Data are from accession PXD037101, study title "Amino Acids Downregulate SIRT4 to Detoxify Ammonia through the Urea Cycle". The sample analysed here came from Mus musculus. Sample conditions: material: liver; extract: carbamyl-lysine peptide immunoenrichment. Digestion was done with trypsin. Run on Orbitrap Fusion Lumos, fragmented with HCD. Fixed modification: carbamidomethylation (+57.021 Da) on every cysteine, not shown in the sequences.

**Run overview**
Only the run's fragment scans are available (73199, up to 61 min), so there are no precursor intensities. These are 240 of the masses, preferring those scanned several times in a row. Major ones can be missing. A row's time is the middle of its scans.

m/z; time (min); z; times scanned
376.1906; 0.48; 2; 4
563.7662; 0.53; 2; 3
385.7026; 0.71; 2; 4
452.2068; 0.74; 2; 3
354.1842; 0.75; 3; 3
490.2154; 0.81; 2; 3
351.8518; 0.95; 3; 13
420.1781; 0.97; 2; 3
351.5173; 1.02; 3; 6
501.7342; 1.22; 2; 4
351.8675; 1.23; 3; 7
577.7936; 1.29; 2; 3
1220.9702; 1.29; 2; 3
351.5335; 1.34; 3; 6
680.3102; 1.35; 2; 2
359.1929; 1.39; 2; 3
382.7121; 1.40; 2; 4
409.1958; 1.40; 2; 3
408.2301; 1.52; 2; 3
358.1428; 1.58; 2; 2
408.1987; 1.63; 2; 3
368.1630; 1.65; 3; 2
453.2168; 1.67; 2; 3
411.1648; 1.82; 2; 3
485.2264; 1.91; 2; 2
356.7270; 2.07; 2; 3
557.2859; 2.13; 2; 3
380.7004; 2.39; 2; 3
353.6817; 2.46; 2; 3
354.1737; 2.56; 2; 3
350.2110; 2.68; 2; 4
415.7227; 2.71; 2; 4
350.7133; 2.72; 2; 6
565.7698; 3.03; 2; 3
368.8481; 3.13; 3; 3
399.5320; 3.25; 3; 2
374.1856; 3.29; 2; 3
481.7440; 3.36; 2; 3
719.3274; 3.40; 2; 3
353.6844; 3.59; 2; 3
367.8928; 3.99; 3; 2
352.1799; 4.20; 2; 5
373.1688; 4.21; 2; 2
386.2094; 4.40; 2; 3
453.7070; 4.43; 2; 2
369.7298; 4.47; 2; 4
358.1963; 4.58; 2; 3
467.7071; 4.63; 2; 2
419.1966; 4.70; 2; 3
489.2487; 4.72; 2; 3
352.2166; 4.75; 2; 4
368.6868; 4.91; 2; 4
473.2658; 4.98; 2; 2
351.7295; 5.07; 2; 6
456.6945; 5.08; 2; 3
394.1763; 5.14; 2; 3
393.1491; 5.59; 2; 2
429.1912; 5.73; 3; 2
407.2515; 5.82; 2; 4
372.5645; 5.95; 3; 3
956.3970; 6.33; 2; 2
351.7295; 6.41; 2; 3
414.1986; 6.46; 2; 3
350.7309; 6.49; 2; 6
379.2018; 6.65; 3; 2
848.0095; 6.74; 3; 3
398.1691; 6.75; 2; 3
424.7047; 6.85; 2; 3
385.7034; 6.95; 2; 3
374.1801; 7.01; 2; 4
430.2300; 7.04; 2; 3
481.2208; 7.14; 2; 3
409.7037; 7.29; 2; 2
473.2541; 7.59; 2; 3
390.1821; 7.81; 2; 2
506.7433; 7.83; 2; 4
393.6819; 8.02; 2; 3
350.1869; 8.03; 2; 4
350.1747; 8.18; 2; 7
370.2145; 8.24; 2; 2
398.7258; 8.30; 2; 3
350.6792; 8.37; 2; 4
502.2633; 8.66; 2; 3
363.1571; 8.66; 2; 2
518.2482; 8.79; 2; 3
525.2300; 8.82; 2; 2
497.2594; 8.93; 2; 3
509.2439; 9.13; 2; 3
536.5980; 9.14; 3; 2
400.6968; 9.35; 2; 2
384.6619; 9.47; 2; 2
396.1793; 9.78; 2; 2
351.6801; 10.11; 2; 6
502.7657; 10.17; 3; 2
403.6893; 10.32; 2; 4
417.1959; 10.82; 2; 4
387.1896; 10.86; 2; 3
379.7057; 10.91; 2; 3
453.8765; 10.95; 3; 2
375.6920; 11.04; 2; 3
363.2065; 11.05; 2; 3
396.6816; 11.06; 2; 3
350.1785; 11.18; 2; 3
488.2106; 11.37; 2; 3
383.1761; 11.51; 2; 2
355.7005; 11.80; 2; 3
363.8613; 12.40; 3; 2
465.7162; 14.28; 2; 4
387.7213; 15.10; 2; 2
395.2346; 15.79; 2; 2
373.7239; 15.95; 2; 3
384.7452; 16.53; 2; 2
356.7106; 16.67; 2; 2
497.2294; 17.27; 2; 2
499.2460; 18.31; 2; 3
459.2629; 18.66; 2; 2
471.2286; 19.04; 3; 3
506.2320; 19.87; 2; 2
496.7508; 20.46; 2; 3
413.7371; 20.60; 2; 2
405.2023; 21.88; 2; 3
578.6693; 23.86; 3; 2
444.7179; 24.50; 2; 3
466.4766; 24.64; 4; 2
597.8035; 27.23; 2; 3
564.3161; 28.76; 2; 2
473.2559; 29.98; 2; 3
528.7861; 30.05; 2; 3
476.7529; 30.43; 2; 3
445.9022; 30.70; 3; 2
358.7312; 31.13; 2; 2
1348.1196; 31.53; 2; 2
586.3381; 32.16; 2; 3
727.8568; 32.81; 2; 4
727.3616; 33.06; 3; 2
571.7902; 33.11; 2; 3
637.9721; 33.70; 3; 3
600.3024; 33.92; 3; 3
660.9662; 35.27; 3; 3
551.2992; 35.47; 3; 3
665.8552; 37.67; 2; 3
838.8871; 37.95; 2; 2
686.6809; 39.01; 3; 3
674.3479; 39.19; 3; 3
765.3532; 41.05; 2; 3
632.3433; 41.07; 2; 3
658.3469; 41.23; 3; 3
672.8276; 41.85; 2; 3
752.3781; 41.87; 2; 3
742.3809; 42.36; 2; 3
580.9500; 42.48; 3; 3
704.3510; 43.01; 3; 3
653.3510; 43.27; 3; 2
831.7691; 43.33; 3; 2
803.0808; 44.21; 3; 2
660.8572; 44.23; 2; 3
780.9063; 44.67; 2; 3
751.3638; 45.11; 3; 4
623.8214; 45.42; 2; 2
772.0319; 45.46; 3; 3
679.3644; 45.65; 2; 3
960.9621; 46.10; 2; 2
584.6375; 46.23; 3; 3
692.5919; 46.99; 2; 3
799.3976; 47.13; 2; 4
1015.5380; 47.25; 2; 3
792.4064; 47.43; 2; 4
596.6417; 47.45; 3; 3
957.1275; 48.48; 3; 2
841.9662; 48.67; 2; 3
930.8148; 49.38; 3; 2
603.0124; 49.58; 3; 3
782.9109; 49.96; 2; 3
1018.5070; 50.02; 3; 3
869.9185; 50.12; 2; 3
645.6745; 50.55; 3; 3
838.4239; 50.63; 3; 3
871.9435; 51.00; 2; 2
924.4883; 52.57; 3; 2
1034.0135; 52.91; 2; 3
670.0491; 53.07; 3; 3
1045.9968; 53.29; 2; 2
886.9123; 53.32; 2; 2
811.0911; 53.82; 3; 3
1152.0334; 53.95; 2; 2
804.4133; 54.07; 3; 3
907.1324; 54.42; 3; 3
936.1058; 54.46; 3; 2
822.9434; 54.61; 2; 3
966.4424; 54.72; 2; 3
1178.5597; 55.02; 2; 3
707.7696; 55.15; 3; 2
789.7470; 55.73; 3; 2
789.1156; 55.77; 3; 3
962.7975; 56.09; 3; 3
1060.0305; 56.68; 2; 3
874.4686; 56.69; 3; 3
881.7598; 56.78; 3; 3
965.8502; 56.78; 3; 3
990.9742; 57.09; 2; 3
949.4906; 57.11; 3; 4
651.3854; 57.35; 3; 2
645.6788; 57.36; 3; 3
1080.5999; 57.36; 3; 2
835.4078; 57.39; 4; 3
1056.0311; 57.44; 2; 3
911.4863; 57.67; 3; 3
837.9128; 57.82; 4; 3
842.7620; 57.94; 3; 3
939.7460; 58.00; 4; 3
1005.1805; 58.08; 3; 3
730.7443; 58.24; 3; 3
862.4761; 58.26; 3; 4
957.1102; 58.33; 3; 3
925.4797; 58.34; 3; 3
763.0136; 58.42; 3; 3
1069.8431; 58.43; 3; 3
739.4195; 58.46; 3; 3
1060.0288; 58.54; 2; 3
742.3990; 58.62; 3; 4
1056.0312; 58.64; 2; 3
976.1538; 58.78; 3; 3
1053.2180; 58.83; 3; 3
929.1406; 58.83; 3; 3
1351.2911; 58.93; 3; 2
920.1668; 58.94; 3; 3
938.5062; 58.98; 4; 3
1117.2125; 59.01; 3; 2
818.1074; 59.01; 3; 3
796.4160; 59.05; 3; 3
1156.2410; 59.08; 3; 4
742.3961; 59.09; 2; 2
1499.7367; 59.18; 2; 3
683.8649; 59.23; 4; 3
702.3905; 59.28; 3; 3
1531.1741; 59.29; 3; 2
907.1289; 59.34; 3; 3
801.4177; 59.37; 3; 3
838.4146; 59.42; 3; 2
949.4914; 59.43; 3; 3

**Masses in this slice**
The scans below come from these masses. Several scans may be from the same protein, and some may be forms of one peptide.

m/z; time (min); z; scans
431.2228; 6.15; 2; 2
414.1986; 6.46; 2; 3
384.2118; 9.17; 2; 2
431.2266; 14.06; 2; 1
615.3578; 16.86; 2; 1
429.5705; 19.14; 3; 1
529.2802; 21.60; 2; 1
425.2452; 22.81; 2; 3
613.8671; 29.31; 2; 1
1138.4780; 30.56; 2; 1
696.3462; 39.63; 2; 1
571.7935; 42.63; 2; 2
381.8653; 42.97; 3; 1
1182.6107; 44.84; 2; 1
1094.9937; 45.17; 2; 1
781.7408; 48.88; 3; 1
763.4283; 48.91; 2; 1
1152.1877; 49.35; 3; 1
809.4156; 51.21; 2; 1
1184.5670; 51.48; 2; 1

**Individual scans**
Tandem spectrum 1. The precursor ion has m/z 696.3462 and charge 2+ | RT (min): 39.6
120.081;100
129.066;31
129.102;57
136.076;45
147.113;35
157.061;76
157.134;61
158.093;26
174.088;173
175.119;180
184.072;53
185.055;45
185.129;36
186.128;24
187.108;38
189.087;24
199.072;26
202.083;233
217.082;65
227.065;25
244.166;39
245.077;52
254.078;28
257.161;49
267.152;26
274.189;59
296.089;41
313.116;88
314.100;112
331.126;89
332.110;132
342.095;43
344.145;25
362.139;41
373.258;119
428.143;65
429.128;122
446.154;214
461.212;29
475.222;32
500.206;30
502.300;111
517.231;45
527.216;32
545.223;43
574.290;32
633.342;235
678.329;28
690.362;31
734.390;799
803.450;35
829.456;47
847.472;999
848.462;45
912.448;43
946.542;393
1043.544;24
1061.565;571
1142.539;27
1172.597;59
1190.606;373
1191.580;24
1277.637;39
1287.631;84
Plausible peptides:
1. NSEDVLTMEVVR - almost certain
From: Solute carrier family 22 (organic cation transporter), member 26 (Slc22a26, Q91WJ2)
Peak identities: 158.093: y1-NH3 | 174.088: a2 | 175.119: y1 | 184.072: b2-H2O | 185.055: b2-NH3 | 189.087: int(SE-CO) | 199.072: int(SE-H2O) | 202.083: b2 | 217.082: int(SE) | 227.065: int(ED-H2O) | 245.077: int(ED) | 257.161: y2-NH3 | 274.189: y2 | 313.116: b3-H2O | 314.100: b3-NH3 | 331.126: b3 | 332.110: int(SED) | 344.145: int(EDV) | 362.139: int(TME) | 373.258: y3 | 428.143: b4-H2O | 429.128: b4-NH3 | 446.154: b4 | 461.212: int(TMEV) | 475.222: int(LTME) | 502.300: y4 | 517.231: a5 | 527.216: b5-H2O | 545.223: b5 | 633.342: y5 | 734.390: y6 | 829.456: y7-H2O | 847.472: y7 | 946.542: y8 | 1061.565: y9 | 1172.597: y10-H2O | 1190.606: y10 | 1277.637: y11

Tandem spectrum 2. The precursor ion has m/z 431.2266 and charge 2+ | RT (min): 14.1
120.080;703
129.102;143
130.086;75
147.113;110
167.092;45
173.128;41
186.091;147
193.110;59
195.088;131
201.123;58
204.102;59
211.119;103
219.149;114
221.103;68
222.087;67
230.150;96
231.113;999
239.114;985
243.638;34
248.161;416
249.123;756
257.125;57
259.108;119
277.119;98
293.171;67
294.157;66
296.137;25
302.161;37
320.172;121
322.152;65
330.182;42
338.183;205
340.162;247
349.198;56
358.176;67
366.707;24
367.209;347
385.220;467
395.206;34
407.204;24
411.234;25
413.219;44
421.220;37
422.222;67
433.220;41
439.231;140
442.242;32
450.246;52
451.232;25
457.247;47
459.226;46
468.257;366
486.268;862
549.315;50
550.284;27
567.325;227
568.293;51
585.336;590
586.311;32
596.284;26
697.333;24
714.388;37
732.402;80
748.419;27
Plausible peptides:
1. EFVTHTK - almost certain
From: Cytosol aminopeptidase (Lap3, Q9CPY7)
Peak identities: 120.080: Imm-F | 129.102: y1-H2O | 130.086: y1-NH3 | 147.113: y1 | 173.128: int(VT-CO) | 201.123: int(VT) | 211.119: int(TH-CO) | 221.103: int(TH-H2O) | 230.150: y2-H2O | 239.114: int(TH) | 243.638: y4++ | 248.161: y2 | 249.123: a2 | 259.108: b2-H2O | 277.119: b2 | 293.171: y5++ | 320.172: int(VTH-H2O) | 322.152: int(THT-H2O) | 338.183: int(VTH) | 340.162: int(THT) | 358.176: b6++ | 366.707: y6++ | 367.209: y3-H2O | 385.220: y3 | 422.222: precursor-H2O++ | 439.231: int(VTHT) | 459.226: b4-H2O | 468.257: y4-H2O | 486.268: y4 | 567.325: y5-H2O | 585.336: y5 | 596.284: b5-H2O | 697.333: b6-H2O | 714.388: y6-H2O | 732.402: y6

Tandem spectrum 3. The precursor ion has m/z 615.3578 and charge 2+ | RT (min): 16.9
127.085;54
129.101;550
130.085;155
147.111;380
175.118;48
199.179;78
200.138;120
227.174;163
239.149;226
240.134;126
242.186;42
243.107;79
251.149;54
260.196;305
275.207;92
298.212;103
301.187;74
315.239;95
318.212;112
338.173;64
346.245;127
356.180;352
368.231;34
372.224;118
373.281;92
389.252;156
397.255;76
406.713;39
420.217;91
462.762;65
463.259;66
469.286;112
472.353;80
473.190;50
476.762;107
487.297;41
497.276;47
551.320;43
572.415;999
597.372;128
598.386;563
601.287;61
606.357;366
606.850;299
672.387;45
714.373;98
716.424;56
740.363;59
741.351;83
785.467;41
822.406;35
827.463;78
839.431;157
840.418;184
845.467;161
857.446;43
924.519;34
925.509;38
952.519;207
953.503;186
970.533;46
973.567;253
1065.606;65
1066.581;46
Plausible peptides:
1. QKKEEDVIIK - almost certain
From: Solute carrier family 22 (organic cation transporter), member 26 (Slc22a26, Q91WJ2)
Peak identities: 130.085: y1-NH3 | 147.111: y1 | 239.149: b2-H2O | 240.134: b2-NH3 | 242.186: y2-H2O | 260.196: y2 | 368.231: b3-NH3 | 373.281: y3 | 420.217: b7-H2O++ | 472.353: y4 | 473.190: int(EEDV) | 476.762: b8-H2O++ | 497.276: b4-NH3 | 551.320: y9++ | 606.357: precursor-H2O++ | 606.850: precursor-NH3++ | 716.424: y6 | 740.363: b6-H2O | 741.351: b6-NH3 | 827.463: y7-H2O | 839.431: b7-H2O | 840.418: b7-NH3 | 845.467: y7 | 857.446: b7 | 952.519: b8-H2O | 953.503: b8-NH3 | 970.533: b8 | 973.567: y8 | 1065.606: b9-H2O | 1066.581: b9-NH3

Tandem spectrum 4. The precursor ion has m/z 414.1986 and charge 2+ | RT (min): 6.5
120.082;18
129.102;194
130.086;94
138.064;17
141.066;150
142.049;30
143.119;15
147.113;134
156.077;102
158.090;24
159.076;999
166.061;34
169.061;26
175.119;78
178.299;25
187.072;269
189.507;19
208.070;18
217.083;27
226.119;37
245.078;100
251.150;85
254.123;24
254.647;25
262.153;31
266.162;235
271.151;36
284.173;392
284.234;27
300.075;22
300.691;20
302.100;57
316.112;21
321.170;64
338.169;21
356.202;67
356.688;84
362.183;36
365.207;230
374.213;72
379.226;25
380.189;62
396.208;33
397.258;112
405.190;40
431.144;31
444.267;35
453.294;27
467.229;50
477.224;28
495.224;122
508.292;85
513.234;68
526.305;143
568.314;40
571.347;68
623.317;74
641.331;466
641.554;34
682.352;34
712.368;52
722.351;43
Plausible peptides:
1. DADEIHK - highly likely
From: Arsenite methyltransferase (As3mt, Q91WU5) (or a close relative)
Peak identities: 129.102: y1-H2O | 130.086: y1-NH3 | 147.113: y1 | 159.076: a2 | 169.061: b2-H2O | 187.072: b2 | 217.083: int(DE-CO) | 245.078: int(DE) | 251.150: int(IH) | 254.647: y4-H2O++ | 266.162: y2-H2O | 284.173: y2 | 302.100: b3 | 321.170: y5++ | 356.688: y6++ | 397.258: y3 | 405.190: precursor-H2O++ | 431.144: b4 | 495.224: int(DEIH) | 508.292: y4-H2O | 526.305: y4 | 623.317: y5-H2O | 641.331: y5 | 712.368: y6

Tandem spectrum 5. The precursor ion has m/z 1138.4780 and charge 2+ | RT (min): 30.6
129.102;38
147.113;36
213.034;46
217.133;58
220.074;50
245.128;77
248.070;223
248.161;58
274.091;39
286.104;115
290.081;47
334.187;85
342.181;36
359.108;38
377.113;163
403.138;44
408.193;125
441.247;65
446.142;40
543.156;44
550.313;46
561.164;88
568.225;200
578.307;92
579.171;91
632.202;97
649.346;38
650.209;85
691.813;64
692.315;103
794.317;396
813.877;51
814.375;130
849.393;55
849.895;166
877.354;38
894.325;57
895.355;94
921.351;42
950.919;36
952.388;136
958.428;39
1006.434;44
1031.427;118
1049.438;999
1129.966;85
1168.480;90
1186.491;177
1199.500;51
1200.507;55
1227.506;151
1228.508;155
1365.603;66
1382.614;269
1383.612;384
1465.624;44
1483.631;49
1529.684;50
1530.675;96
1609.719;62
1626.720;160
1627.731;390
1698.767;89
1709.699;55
Plausible peptides:
1. SCESDAPFPVHPGTPECCTK - almost certain
From: Vitamin D-binding protein (Gc, P21614)
Peak identities: 129.102: y1-H2O | 147.113: y1 | 217.133: int(PF-CO) | 220.074: a2 | 245.128: int(PF) | 248.070: b2 | 248.161: y2 | 290.081: int(CE) | 334.187: int(PVH) | 342.181: int(PFP) | 377.113: b3 | 408.193: y3 | 441.247: int(PFPV) | 561.164: b5-H2O | 568.225: y4 | 578.307: int(PFPVH) | 579.171: b5 | 632.202: b6-H2O | 650.209: b6 | 691.813: y12++ | 692.315: y12++ isotope | 794.317: y6 | 813.877: y14++ | 849.393: y15++ | 877.354: y7-H2O | 894.325: b8 | 895.355: y7 | 952.388: y8 | 1006.434: y18-NH3++ | 1031.427: y9-H2O | 1049.438: y9 | 1129.966: precursor-NH3++ | 1168.480: y10-H2O | 1186.491: y10 | 1227.506: b11 | 1228.508: b11 isotope | 1365.603: y12-NH3 | 1382.614: y12 | 1383.612: y12 isotope | 1529.684: y13 | 1609.719: y14-NH3 | 1626.720: y14

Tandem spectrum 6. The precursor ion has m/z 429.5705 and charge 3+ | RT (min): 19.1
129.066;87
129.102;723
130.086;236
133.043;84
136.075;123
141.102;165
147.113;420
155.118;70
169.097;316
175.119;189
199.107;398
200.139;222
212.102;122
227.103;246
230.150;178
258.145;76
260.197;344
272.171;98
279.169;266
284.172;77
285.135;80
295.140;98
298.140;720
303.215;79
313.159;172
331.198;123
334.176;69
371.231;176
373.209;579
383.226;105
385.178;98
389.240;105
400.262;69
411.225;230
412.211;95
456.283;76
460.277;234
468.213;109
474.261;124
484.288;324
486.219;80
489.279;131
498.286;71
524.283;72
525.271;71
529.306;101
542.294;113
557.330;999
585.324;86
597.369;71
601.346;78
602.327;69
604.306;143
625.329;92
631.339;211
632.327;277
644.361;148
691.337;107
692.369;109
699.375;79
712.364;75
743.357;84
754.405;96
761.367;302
Plausible peptides:
1. TKTPNTSPAELK - almost certain
From: Vitamin D-binding protein (Gc, P21614)
Peak identities: 129.102: y1-H2O | 130.086: y1-NH3 | 147.113: y1 | 230.150: b2 | 260.197: y2 | 279.169: y5++ | 298.140: int(PAE) | 331.198: b3 | 371.231: y3-H2O | 373.209: y7++ | 389.240: y3 | 411.225: b4-NH3 | 460.277: y4 | 524.283: b5-H2O | 525.271: b5-NH3 | 542.294: b5 | 557.330: y5 | 625.329: b6-H2O | 644.361: y6 | 712.364: b7-H2O

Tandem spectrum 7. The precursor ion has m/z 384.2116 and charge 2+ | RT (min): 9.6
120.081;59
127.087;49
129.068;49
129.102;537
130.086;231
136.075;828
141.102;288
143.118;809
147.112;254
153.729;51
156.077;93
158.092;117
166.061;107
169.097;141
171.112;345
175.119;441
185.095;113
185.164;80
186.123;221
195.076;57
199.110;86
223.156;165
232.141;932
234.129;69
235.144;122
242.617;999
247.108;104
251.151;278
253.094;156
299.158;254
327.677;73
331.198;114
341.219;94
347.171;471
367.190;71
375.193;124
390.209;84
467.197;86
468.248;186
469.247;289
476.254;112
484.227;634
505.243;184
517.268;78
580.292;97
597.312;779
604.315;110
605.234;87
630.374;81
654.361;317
Plausible peptides:
1. AVLHDGR - highly likely
From: AarF domain-containing protein kinase 1 (Adck1, Q9D0L4)
Peak identities: 143.118: a2 | 158.092: y1-NH3 | 171.112: b2 | 175.119: y1 | 223.156: int(LH-CO) | 232.141: y2 | 242.617: y4++ | 251.151: int(LH) | 253.094: int(HD) | 299.158: y5++ | 347.171: y3 | 467.197: y4-NH3 | 484.227: y4 | 580.292: y5-NH3 | 597.312: y5

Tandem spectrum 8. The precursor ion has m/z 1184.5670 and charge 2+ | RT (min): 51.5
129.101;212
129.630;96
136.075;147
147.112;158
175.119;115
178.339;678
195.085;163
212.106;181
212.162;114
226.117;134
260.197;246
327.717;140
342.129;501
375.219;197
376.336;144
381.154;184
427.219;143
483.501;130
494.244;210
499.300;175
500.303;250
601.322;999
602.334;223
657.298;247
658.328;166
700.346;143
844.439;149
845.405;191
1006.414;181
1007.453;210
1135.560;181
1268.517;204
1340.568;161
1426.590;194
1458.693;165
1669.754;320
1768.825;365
Plausible peptides:
1. HGGELYFSDVYASLEVPEDIK - highly likely
From: Arsenite methyltransferase (As3mt, Q91WU5)
Peak identities: 129.101: y1-H2O | 136.075: Imm-Y | 147.112: y1 | 195.085: b2 | 260.197: y2 | 342.129: int(PED) | 375.219: y3 | 381.154: b4 | 494.244: b5 | 601.322: y5 | 657.298: b6 | 1006.414: b9

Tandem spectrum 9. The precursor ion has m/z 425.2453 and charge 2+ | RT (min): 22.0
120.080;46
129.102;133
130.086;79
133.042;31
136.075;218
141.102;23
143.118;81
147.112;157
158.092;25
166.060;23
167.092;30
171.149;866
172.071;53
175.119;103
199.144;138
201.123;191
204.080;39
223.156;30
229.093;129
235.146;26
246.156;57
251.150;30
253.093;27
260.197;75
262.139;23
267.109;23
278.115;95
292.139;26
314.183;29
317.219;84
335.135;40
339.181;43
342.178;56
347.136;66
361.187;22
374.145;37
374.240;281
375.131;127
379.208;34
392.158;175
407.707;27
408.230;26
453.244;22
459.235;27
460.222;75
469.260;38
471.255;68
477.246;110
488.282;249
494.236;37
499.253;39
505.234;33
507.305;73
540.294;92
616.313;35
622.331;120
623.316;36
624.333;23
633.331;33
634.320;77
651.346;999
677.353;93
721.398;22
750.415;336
Plausible peptides:
1. VVYNGGIK - almost certain
From: Arsenite methyltransferase (As3mt, Q91WU5)
Peak identities: 129.102: y1-H2O | 130.086: y1-NH3 | 136.075: Imm-Y | 147.112: y1 | 171.149: a2 | 172.071: int(NG) | 199.144: b2 | 229.093: int(NGG) | 260.197: y2 | 278.115: int(YN) | 317.219: y3 | 335.135: int(YNG) | 342.178: int(NGGI) | 374.240: y4 | 392.158: int(YNGG) | 471.255: y5-NH3 | 488.282: y5 | 634.320: y6-NH3 | 651.346: y6 | 750.415: y7

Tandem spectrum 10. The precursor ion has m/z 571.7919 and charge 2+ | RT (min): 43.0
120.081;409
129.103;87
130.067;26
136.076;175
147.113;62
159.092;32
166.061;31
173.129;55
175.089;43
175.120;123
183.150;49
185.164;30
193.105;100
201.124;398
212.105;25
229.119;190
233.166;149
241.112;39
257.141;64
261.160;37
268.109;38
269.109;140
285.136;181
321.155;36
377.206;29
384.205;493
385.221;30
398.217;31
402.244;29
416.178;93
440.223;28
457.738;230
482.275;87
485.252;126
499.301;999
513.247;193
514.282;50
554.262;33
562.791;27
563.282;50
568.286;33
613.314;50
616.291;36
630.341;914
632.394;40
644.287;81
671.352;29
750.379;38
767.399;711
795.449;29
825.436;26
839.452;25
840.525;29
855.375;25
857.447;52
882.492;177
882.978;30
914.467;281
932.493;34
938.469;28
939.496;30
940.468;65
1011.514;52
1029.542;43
Plausible peptides:
1. DLFHMPNLR - almost certain
From: Solute carrier family 22 (organic cation transporter), member 26 (Slc22a26, Q91WJ2)
Peak identities: 120.081: Imm-F | 175.120: y1 | 201.124: a2 | 212.105: int(PN) | 229.119: b2 | 233.166: int(LF-CO) | 241.112: int(HM-CO) | 257.141: int(FH-CO) | 261.160: int(LF) | 269.109: int(HM) | 285.136: int(FH) | 384.205: y6++ | 385.221: y3-NH3 | 398.217: int(LFH) | 402.244: y3 | 416.178: int(FHM) | 457.738: y7++ | 482.275: y4-NH3 | 485.252: a4 | 499.301: y4 | 513.247: b4 | 514.282: y8++ | 562.791: precursor-H2O++ | 563.282: precursor-NH3++ | 613.314: y5-NH3 | 616.291: a5 | 630.341: y5 | 644.287: b5 | 750.379: y6-NH3 | 767.399: y6 | 914.467: y7

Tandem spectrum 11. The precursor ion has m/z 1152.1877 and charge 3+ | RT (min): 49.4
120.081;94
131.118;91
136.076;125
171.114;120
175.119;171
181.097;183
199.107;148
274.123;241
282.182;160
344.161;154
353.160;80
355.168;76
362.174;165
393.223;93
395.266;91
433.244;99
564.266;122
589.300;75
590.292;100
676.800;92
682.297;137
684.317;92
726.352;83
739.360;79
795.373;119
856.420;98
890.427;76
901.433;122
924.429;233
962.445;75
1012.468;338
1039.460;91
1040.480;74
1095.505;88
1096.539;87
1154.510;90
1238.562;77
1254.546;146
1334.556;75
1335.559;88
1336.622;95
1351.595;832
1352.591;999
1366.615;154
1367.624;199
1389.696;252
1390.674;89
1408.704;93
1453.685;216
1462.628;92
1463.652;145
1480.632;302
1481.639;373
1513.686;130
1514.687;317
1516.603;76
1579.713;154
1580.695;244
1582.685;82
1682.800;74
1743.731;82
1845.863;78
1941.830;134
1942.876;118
Plausible peptides:
1. LCMAALSHQPQ[+0.9840]EFPTYVEPTNDEICEAFR - more likely than not
2. LCMAALSHQPQEFPTYVEPTNDEICEAFR with an M+1 precursor - less likely
3. LCMAALSHQPQEFPTYVEPTN[+0.9840]DEICEAFR - less likely
From: Vitamin D-binding protein (Gc, P21614)
Peak identities (top candidate): 120.081: Imm-F | 136.076: Imm-Y | 171.114: int(PT-CO) | 175.119: y1 | 181.097: int(PT-H2O) | 199.107: int(PT) | 274.123: b2 | 344.161: int(PTY-H2O) | 353.160: int(SHQ) | 362.174: int(PTY) | 393.223: y3 | 682.297: y5 | 684.317: b12++ | 795.373: y6 | 924.429: y7 | 1012.468: b9 | 1039.460: y8 | 1238.562: b11 | 1254.546: y10 | 1334.556: y11-NH3 | 1335.559: y11-NH3 isotope | 1351.595: y11 | 1352.591: y11 isotope | 1367.624: b12 | 1462.628: y12-H2O | 1480.632: y12 | 1481.639: y25-NH3++ | 1514.687: b13 | 1579.713: y13 | 1582.685: y27-NH3++

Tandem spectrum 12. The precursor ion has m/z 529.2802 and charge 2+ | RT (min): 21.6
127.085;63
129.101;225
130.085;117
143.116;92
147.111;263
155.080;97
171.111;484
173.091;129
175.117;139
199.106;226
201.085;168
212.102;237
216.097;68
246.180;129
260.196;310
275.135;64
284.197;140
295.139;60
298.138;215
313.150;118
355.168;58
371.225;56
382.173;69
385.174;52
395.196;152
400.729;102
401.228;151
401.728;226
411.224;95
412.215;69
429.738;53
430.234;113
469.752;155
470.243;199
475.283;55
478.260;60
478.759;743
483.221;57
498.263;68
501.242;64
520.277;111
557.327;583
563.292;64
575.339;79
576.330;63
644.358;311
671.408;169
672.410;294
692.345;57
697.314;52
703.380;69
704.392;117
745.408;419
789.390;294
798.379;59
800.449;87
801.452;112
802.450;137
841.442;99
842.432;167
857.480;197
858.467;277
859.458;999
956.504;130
Against scan 6, the neutral mass is about 229.14 Da lighter. The peaks in common include that scan's y1, y2, y5 and y6. Moved by the same mass: scan 6's b5 to 313.150 (b3 here).
Plausible peptides:
1. TPNTSPAELK - almost certain
From: Vitamin D-binding protein (Gc, P21614)
Peak identities: 129.101: y1-H2O | 130.085: y1-NH3 | 147.111: y1 | 171.111: a2 | 173.091: int(AE-CO) | 199.106: b2 | 201.085: int(AE) | 212.102: int(PN) | 216.097: int(NT) | 260.196: y2 | 295.139: b3-H2O | 298.138: int(PAE) | 313.150: b3 | 371.225: y3-H2O | 385.174: int(SPAE) | 411.224: int(PAEL) | 430.234: y8++ | 469.752: y9-H2O++ | 470.243: y9-NH3++ | 478.759: y9++ | 483.221: b5-H2O | 520.277: precursor-H2O++ | 557.327: y5 | 644.358: y6 | 745.408: y7 | 798.379: b8 | 841.442: y8-H2O | 842.432: y8-NH3 | 859.458: y8 | 956.504: y9

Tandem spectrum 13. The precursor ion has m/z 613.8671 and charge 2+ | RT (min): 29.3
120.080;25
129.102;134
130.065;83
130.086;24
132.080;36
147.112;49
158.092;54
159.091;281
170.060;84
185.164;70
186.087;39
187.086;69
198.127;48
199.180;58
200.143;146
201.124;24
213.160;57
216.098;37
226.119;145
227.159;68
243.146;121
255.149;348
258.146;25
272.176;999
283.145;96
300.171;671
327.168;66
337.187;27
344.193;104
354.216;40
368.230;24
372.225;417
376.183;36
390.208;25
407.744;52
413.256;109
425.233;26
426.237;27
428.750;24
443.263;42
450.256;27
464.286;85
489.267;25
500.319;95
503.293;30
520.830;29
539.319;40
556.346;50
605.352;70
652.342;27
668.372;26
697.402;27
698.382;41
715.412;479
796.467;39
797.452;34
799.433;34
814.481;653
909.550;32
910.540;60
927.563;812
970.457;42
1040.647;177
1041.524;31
Plausible peptides:
1. WLIVTNKPQK - almost certain
From: Solute carrier family 22 (organic cation transporter), member 26 (Slc22a26, Q91WJ2)
Peak identities: 129.102: y1-H2O | 130.086: y1-NH3 | 147.112: y1 | 159.091: Imm-W | 185.164: int(IV-CO) | 201.124: int(VT) | 213.160: int(IV) | 216.098: int(TN) | 226.119: int(PQ) | 243.146: int(NK) | 258.146: y2-NH3 | 272.176: a2 | 300.171: b2 | 344.193: int(TNK) | 354.216: y3-H2O | 372.225: y3 | 407.744: y7++ | 413.256: b3 | 443.263: int(VTNK) | 464.286: y8++ | 500.319: y4 | 520.830: y9++ | 605.352: precursor-NH3++ | 697.402: y6-H2O | 698.382: y6-NH3 | 715.412: y6 | 796.467: y7-H2O | 797.452: y7-NH3 | 814.481: y7 | 909.550: y8-H2O | 910.540: y8-NH3 | 927.563: y8 | 1040.647: y9

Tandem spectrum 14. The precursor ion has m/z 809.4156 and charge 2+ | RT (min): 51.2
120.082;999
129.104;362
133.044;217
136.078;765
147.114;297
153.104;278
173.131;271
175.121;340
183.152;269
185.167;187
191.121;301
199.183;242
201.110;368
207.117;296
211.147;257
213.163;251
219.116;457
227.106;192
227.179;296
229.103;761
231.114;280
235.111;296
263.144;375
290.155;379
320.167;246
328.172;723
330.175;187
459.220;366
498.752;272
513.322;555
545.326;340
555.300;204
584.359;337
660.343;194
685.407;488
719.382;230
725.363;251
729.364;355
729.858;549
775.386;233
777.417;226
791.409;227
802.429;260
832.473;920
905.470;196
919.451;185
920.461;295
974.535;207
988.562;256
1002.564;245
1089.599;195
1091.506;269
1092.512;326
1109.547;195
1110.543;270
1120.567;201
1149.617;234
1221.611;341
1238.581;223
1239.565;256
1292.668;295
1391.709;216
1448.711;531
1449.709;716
Plausible peptides:
1. YASFFSLHLLEYK - about even
2. KM[+15.9949]TSAIARWHSSAR - less likely
The fragments do not clearly separate these candidates.
From: Stabilin-1 (Stab1, Q8R4Y4), if the peptide is right
Peak identities (top candidate): 120.082: Imm-F | 129.104: y1-H2O | 136.078: Imm-Y | 147.114: y1 | 207.117: a2 | 235.111: b2 | 719.382: y12-NH3++ | 1002.564: y8 | 1149.617: y9

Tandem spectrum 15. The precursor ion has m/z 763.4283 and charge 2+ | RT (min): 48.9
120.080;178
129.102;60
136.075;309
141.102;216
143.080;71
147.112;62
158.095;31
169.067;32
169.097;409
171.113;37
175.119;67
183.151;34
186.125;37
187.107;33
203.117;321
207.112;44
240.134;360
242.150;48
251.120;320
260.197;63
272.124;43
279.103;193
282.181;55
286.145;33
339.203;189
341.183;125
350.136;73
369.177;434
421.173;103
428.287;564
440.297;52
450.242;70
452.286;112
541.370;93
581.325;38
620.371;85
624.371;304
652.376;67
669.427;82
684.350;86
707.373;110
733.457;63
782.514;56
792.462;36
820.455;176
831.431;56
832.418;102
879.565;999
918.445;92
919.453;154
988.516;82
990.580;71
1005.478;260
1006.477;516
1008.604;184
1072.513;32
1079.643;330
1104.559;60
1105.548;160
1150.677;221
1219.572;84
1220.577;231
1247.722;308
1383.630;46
Plausible peptides:
1. FMPAAEPLQLPAIK - almost certain
From: Vitamin D-binding protein (Gc, P21614)
Peak identities: 120.080: Imm-F | 129.102: y1-H2O | 147.112: y1 | 240.134: int(PAA) | 251.120: a2 | 260.197: y2 | 272.124: int(AAE) | 282.181: int(LPA) | 339.203: int(PLQ) | 369.177: int(PAAE) | 428.287: y4 | 452.286: int(PLQL) | 541.370: y5 | 620.371: int(PLQLPA) | 624.371: y12++ | 669.427: y6 | 782.514: y7 | 879.565: y8 | 1008.604: y9 | 1079.643: y10 | 1150.677: y11 | 1247.722: y12

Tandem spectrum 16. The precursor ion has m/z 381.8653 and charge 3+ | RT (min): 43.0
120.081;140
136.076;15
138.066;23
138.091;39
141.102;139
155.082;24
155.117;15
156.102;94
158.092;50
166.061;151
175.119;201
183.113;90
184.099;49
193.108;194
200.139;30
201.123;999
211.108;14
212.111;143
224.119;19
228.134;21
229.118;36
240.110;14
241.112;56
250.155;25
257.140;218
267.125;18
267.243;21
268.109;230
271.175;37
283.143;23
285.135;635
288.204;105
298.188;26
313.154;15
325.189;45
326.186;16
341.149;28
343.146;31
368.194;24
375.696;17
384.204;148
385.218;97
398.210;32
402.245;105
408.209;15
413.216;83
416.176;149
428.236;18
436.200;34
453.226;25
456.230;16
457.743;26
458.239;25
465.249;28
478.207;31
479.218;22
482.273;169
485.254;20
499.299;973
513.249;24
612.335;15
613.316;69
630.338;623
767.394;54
Plausible peptides:
1. DLFHMPNLR with an M+1 precursor - almost certain
From: Solute carrier family 22 (organic cation transporter), member 26 (Slc22a26, Q91WJ2)
Peak identities: 120.081: Imm-F | 158.092: y1-NH3 | 175.119: y1 | 200.139: int(NL-CO) | 201.123: a2 | 211.108: b2-H2O | 228.134: int(NL) | 229.118: b2 | 250.155: y4++ | 257.140: int(FH-CO) | 271.175: y2-NH3 | 285.135: int(FH) | 288.204: y2 | 325.189: int(PNL) | 343.146: int(MPN) | 375.696: y6-NH3++ | 384.204: y6++ | 385.218: y3-NH3 | 402.245: y3 | 416.176: int(FHM) | 456.230: int(MPNL) | 457.743: y7++ | 482.273: y4-NH3 | 485.254: a4 | 499.299: y4 | 513.249: b4 | 613.316: y5-NH3 | 630.338: y5 | 767.394: y6

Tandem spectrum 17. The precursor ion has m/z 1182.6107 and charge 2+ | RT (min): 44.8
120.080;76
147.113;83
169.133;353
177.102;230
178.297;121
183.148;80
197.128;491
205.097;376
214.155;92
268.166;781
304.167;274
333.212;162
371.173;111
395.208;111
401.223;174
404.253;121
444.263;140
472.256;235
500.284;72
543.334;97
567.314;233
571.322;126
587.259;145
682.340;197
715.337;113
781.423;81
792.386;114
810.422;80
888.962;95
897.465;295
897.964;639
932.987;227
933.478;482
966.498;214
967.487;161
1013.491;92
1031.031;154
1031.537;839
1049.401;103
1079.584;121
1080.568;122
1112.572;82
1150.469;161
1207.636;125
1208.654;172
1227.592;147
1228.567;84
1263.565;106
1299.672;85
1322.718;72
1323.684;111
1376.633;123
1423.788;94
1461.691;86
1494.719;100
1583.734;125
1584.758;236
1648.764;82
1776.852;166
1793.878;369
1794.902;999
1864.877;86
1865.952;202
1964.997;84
Plausible peptides:
1. GFVPVAPICTDKINAVDYASVK - highly likely
From: Putative protein-lysine deacylase ABHD14B (Abhd14b, Q8VCR7)
Peak identities: 120.080: Imm-F | 147.113: y1 | 177.102: a2 | 205.097: b2 | 268.166: int(PVA) | 304.167: b3 | 333.212: y3 | 371.173: int(PIC) | 401.223: b4 | 404.253: y4 | 500.284: b5 | 543.334: a6 | 567.314: y5 | 571.322: b6 | 682.340: y6 | 781.423: y7 | 792.386: y14++ | 888.962: y16-NH3++ | 897.465: y16++ | 932.987: y17++ | 966.498: y9 | 1031.031: y19++ | 1079.584: y10 | 1080.568: y20++ | 1322.718: y12 | 1776.852: y16-NH3 | 1793.878: y16

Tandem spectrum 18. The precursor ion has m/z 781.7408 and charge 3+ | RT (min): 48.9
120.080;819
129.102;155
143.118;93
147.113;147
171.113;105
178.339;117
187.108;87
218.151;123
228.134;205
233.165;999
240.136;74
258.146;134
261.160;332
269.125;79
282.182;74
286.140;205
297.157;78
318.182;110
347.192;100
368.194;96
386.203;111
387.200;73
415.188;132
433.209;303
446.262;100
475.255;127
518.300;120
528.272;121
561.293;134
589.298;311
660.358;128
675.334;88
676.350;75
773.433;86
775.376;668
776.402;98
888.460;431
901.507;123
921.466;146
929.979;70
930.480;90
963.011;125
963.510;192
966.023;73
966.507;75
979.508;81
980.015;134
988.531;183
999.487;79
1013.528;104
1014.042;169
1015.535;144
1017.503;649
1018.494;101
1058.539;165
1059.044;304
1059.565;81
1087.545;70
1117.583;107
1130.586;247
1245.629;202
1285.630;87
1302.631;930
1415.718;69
Plausible peptides:
1. GAVSAVQQELDKESGALVDEVAK - almost certain
From: Methionine aminopeptidase 2 (Metap2, O08663)
Peak identities: 129.102: y1-H2O | 147.113: y1 | 218.151: y2 | 228.134: b3 | 297.157: b4-H2O | 368.194: b5-H2O | 386.203: b5 | 446.262: y4 | 561.293: y5 | 660.358: y6 | 773.433: y7 | 901.507: y9 | 921.466: y17-NH3++ | 929.979: y17++ | 930.480: y17++ isotope | 966.507: b10-NH3 | 979.508: y18++ | 980.015: y18++ isotope | 988.531: y10 | 1058.539: y20++ | 1059.044: y20++ isotope | 1117.583: y11
Probably mixed in: FLGDIEIWNQAEK/2 at m/z 781.90, with 261.160: b2 | 318.182: b3 | 347.192: y3 | 433.209: b4 | 475.255: y4 | 589.298: y5 | 675.334: b6 | 775.376: y6 | 888.460: y7 | 1017.503: y8 | 1130.586: y9 | 1302.631: y11 | 1415.718: y12

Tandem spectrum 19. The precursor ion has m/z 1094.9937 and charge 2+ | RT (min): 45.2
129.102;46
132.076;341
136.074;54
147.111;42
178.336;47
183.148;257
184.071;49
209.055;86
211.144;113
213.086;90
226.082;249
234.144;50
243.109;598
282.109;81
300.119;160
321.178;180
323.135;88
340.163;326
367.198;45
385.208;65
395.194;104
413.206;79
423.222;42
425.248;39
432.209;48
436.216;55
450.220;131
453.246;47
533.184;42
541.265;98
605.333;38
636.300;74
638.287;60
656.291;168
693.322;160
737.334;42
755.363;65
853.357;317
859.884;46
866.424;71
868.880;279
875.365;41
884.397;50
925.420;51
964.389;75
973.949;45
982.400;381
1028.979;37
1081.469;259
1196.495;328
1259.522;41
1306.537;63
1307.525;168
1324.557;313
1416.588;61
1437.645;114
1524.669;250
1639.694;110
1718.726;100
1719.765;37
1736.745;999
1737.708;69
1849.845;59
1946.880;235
Plausible peptides:
1. NQPLPDSIQDVECGWESSK - almost certain
From: Solute carrier family 22 (organic cation transporter), member 26 (Slc22a26, Q91WJ2)
Peak identities: 129.102: y1-H2O | 147.111: y1 | 183.148: int(PL-CO) | 211.144: int(PL) | 213.086: int(PD) | 226.082: b2-NH3 | 234.144: y2 | 243.109: b2 | 282.109: int(PDS-H2O) | 300.119: int(PDS) | 321.178: y3 | 323.135: b3-NH3 | 340.163: b3 | 413.206: int(LPDS) | 432.209: y4-H2O | 436.216: b4-NH3 | 450.220: y4 | 453.246: b4 | 533.184: int(ECGW) | 541.265: int(PDSIQ) | 636.300: y5 | 656.291: int(PDSIQD) | 693.322: y6 | 853.357: y7 | 859.884: y15-H2O++ | 868.880: y15++ | 925.420: y16++ | 964.389: y8-H2O | 973.949: y17++ | 982.400: y8 | 1028.979: y18-H2O++ | 1081.469: y9 | 1196.495: y10 | 1306.537: y11-H2O | 1307.525: y11-NH3 | 1324.557: y11 | 1437.645: y12 | 1524.669: y13 | 1639.694: y14 | 1718.726: y15-H2O | 1736.745: y15 | 1849.845: y16 | 1946.880: y17

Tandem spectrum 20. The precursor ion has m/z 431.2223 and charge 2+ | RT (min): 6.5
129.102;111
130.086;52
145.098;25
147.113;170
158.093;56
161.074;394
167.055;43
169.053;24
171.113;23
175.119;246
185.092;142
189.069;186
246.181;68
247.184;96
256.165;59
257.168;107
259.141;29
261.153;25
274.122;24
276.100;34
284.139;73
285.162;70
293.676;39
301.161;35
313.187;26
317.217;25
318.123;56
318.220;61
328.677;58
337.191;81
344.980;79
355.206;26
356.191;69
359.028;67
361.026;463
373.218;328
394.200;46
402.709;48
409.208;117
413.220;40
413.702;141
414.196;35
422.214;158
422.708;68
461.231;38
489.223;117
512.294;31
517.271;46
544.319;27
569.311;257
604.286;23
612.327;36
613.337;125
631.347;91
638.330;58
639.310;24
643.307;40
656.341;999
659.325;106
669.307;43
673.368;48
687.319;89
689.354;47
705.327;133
Plausible peptides:
1. GMSGRPTR - almost certain
From: Cytosol aminopeptidase (Lap3, Q9CPY7)
Peak identities: 158.093: y1-NH3 | 161.074: a2 | 175.119: y1 | 189.069: b2 | 259.141: y2-NH3 | 276.100: b3 | 285.162: y5-NH3++ | 293.676: y5++ | 301.161: int(SGR) | 328.677: y6-NH3++ | 337.191: y6++ | 355.206: y3-H2O | 356.191: y3-NH3 | 373.218: y3 | 394.200: y7-NH3++ | 402.709: y7++ | 422.214: precursor-H2O++ | 422.708: precursor-NH3++ | 461.231: a5 | 489.223: b5 | 512.294: y4-NH3 | 569.311: y5-NH3 | 656.341: y6-NH3 | 659.325: a7 | 669.307: b7-H2O | 673.368: y6 | 687.319: b7

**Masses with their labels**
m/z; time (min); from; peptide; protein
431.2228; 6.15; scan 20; GMSGRPTR; Lap3
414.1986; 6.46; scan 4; DADEIHK; As3mt (or a close relative)
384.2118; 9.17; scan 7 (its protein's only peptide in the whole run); AVLHDGR; Adck1 (rests on one peptide)
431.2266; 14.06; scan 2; EFVTHTK; Lap3
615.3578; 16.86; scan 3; QKKEEDVIIK; Slc22a26
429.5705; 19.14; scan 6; TKTPNTSPAELK; Gc
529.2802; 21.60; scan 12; TPNTSPAELK; Gc
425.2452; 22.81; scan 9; VVYNGGIK; As3mt
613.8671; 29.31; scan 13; WLIVTNKPQK; Slc22a26
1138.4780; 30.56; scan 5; SCESDAPFPVHPGTPECCTK; Gc
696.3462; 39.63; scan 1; NSEDVLTMEVVR; Slc22a26
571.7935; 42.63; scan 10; DLFHMPNLR; Slc22a26
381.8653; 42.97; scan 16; DLFHMPNLR with an M+1 precursor; Slc22a26
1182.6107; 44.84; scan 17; GFVPVAPICTDKINAVDYASVK; Abhd14b
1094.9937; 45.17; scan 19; NQPLPDSIQDVECGWESSK; Slc22a26
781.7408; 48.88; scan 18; GAVSAVQQELDKESGALVDEVAK; Metap2
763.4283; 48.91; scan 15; FMPAAEPLQLPAIK; Gc
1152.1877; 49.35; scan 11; LCMAALSHQPQ[+0.9840]EFPTYVEPTNDEICEAFR (modification uncertain); Gc
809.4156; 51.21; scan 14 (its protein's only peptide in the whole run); YASFFSLHLLEYK (uncertain); Stab1, if the peptide is right (rests on one peptide)
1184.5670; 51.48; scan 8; HGGELYFSDVYASLEVPEDIK; As3mt

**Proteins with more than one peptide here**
- Scans 1, 3, 10, 13, 16 and 19: 5 peptides of Solute carrier family 22 (organic cation transporter), member 26 (Slc22a26, Q91WJ2). These scans cover residues 285-294, 310-321, 339-347 and 520-548 of its 552 residues.
- Scans 2 and 20: 2 peptides of Cytosol aminopeptidase (Lap3, Q9CPY7). These scans cover residues 470-476 and 498-505 of its 519 residues.
- Scans 4, 8 and 9: 3 peptides of Arsenite methyltransferase (As3mt, Q91WU5). These scans cover residues 6-12, 178-198 and 274-281 of its 376 residues. 1 of the peptides could also come from a close relative.
- Scans 5, 6, 11, 12 and 15: 5 peptides of Vitamin D-binding protein (Gc, P21614). These scans cover residues 95-114, 121-149, 314-327 and 428-439 of its 476 residues.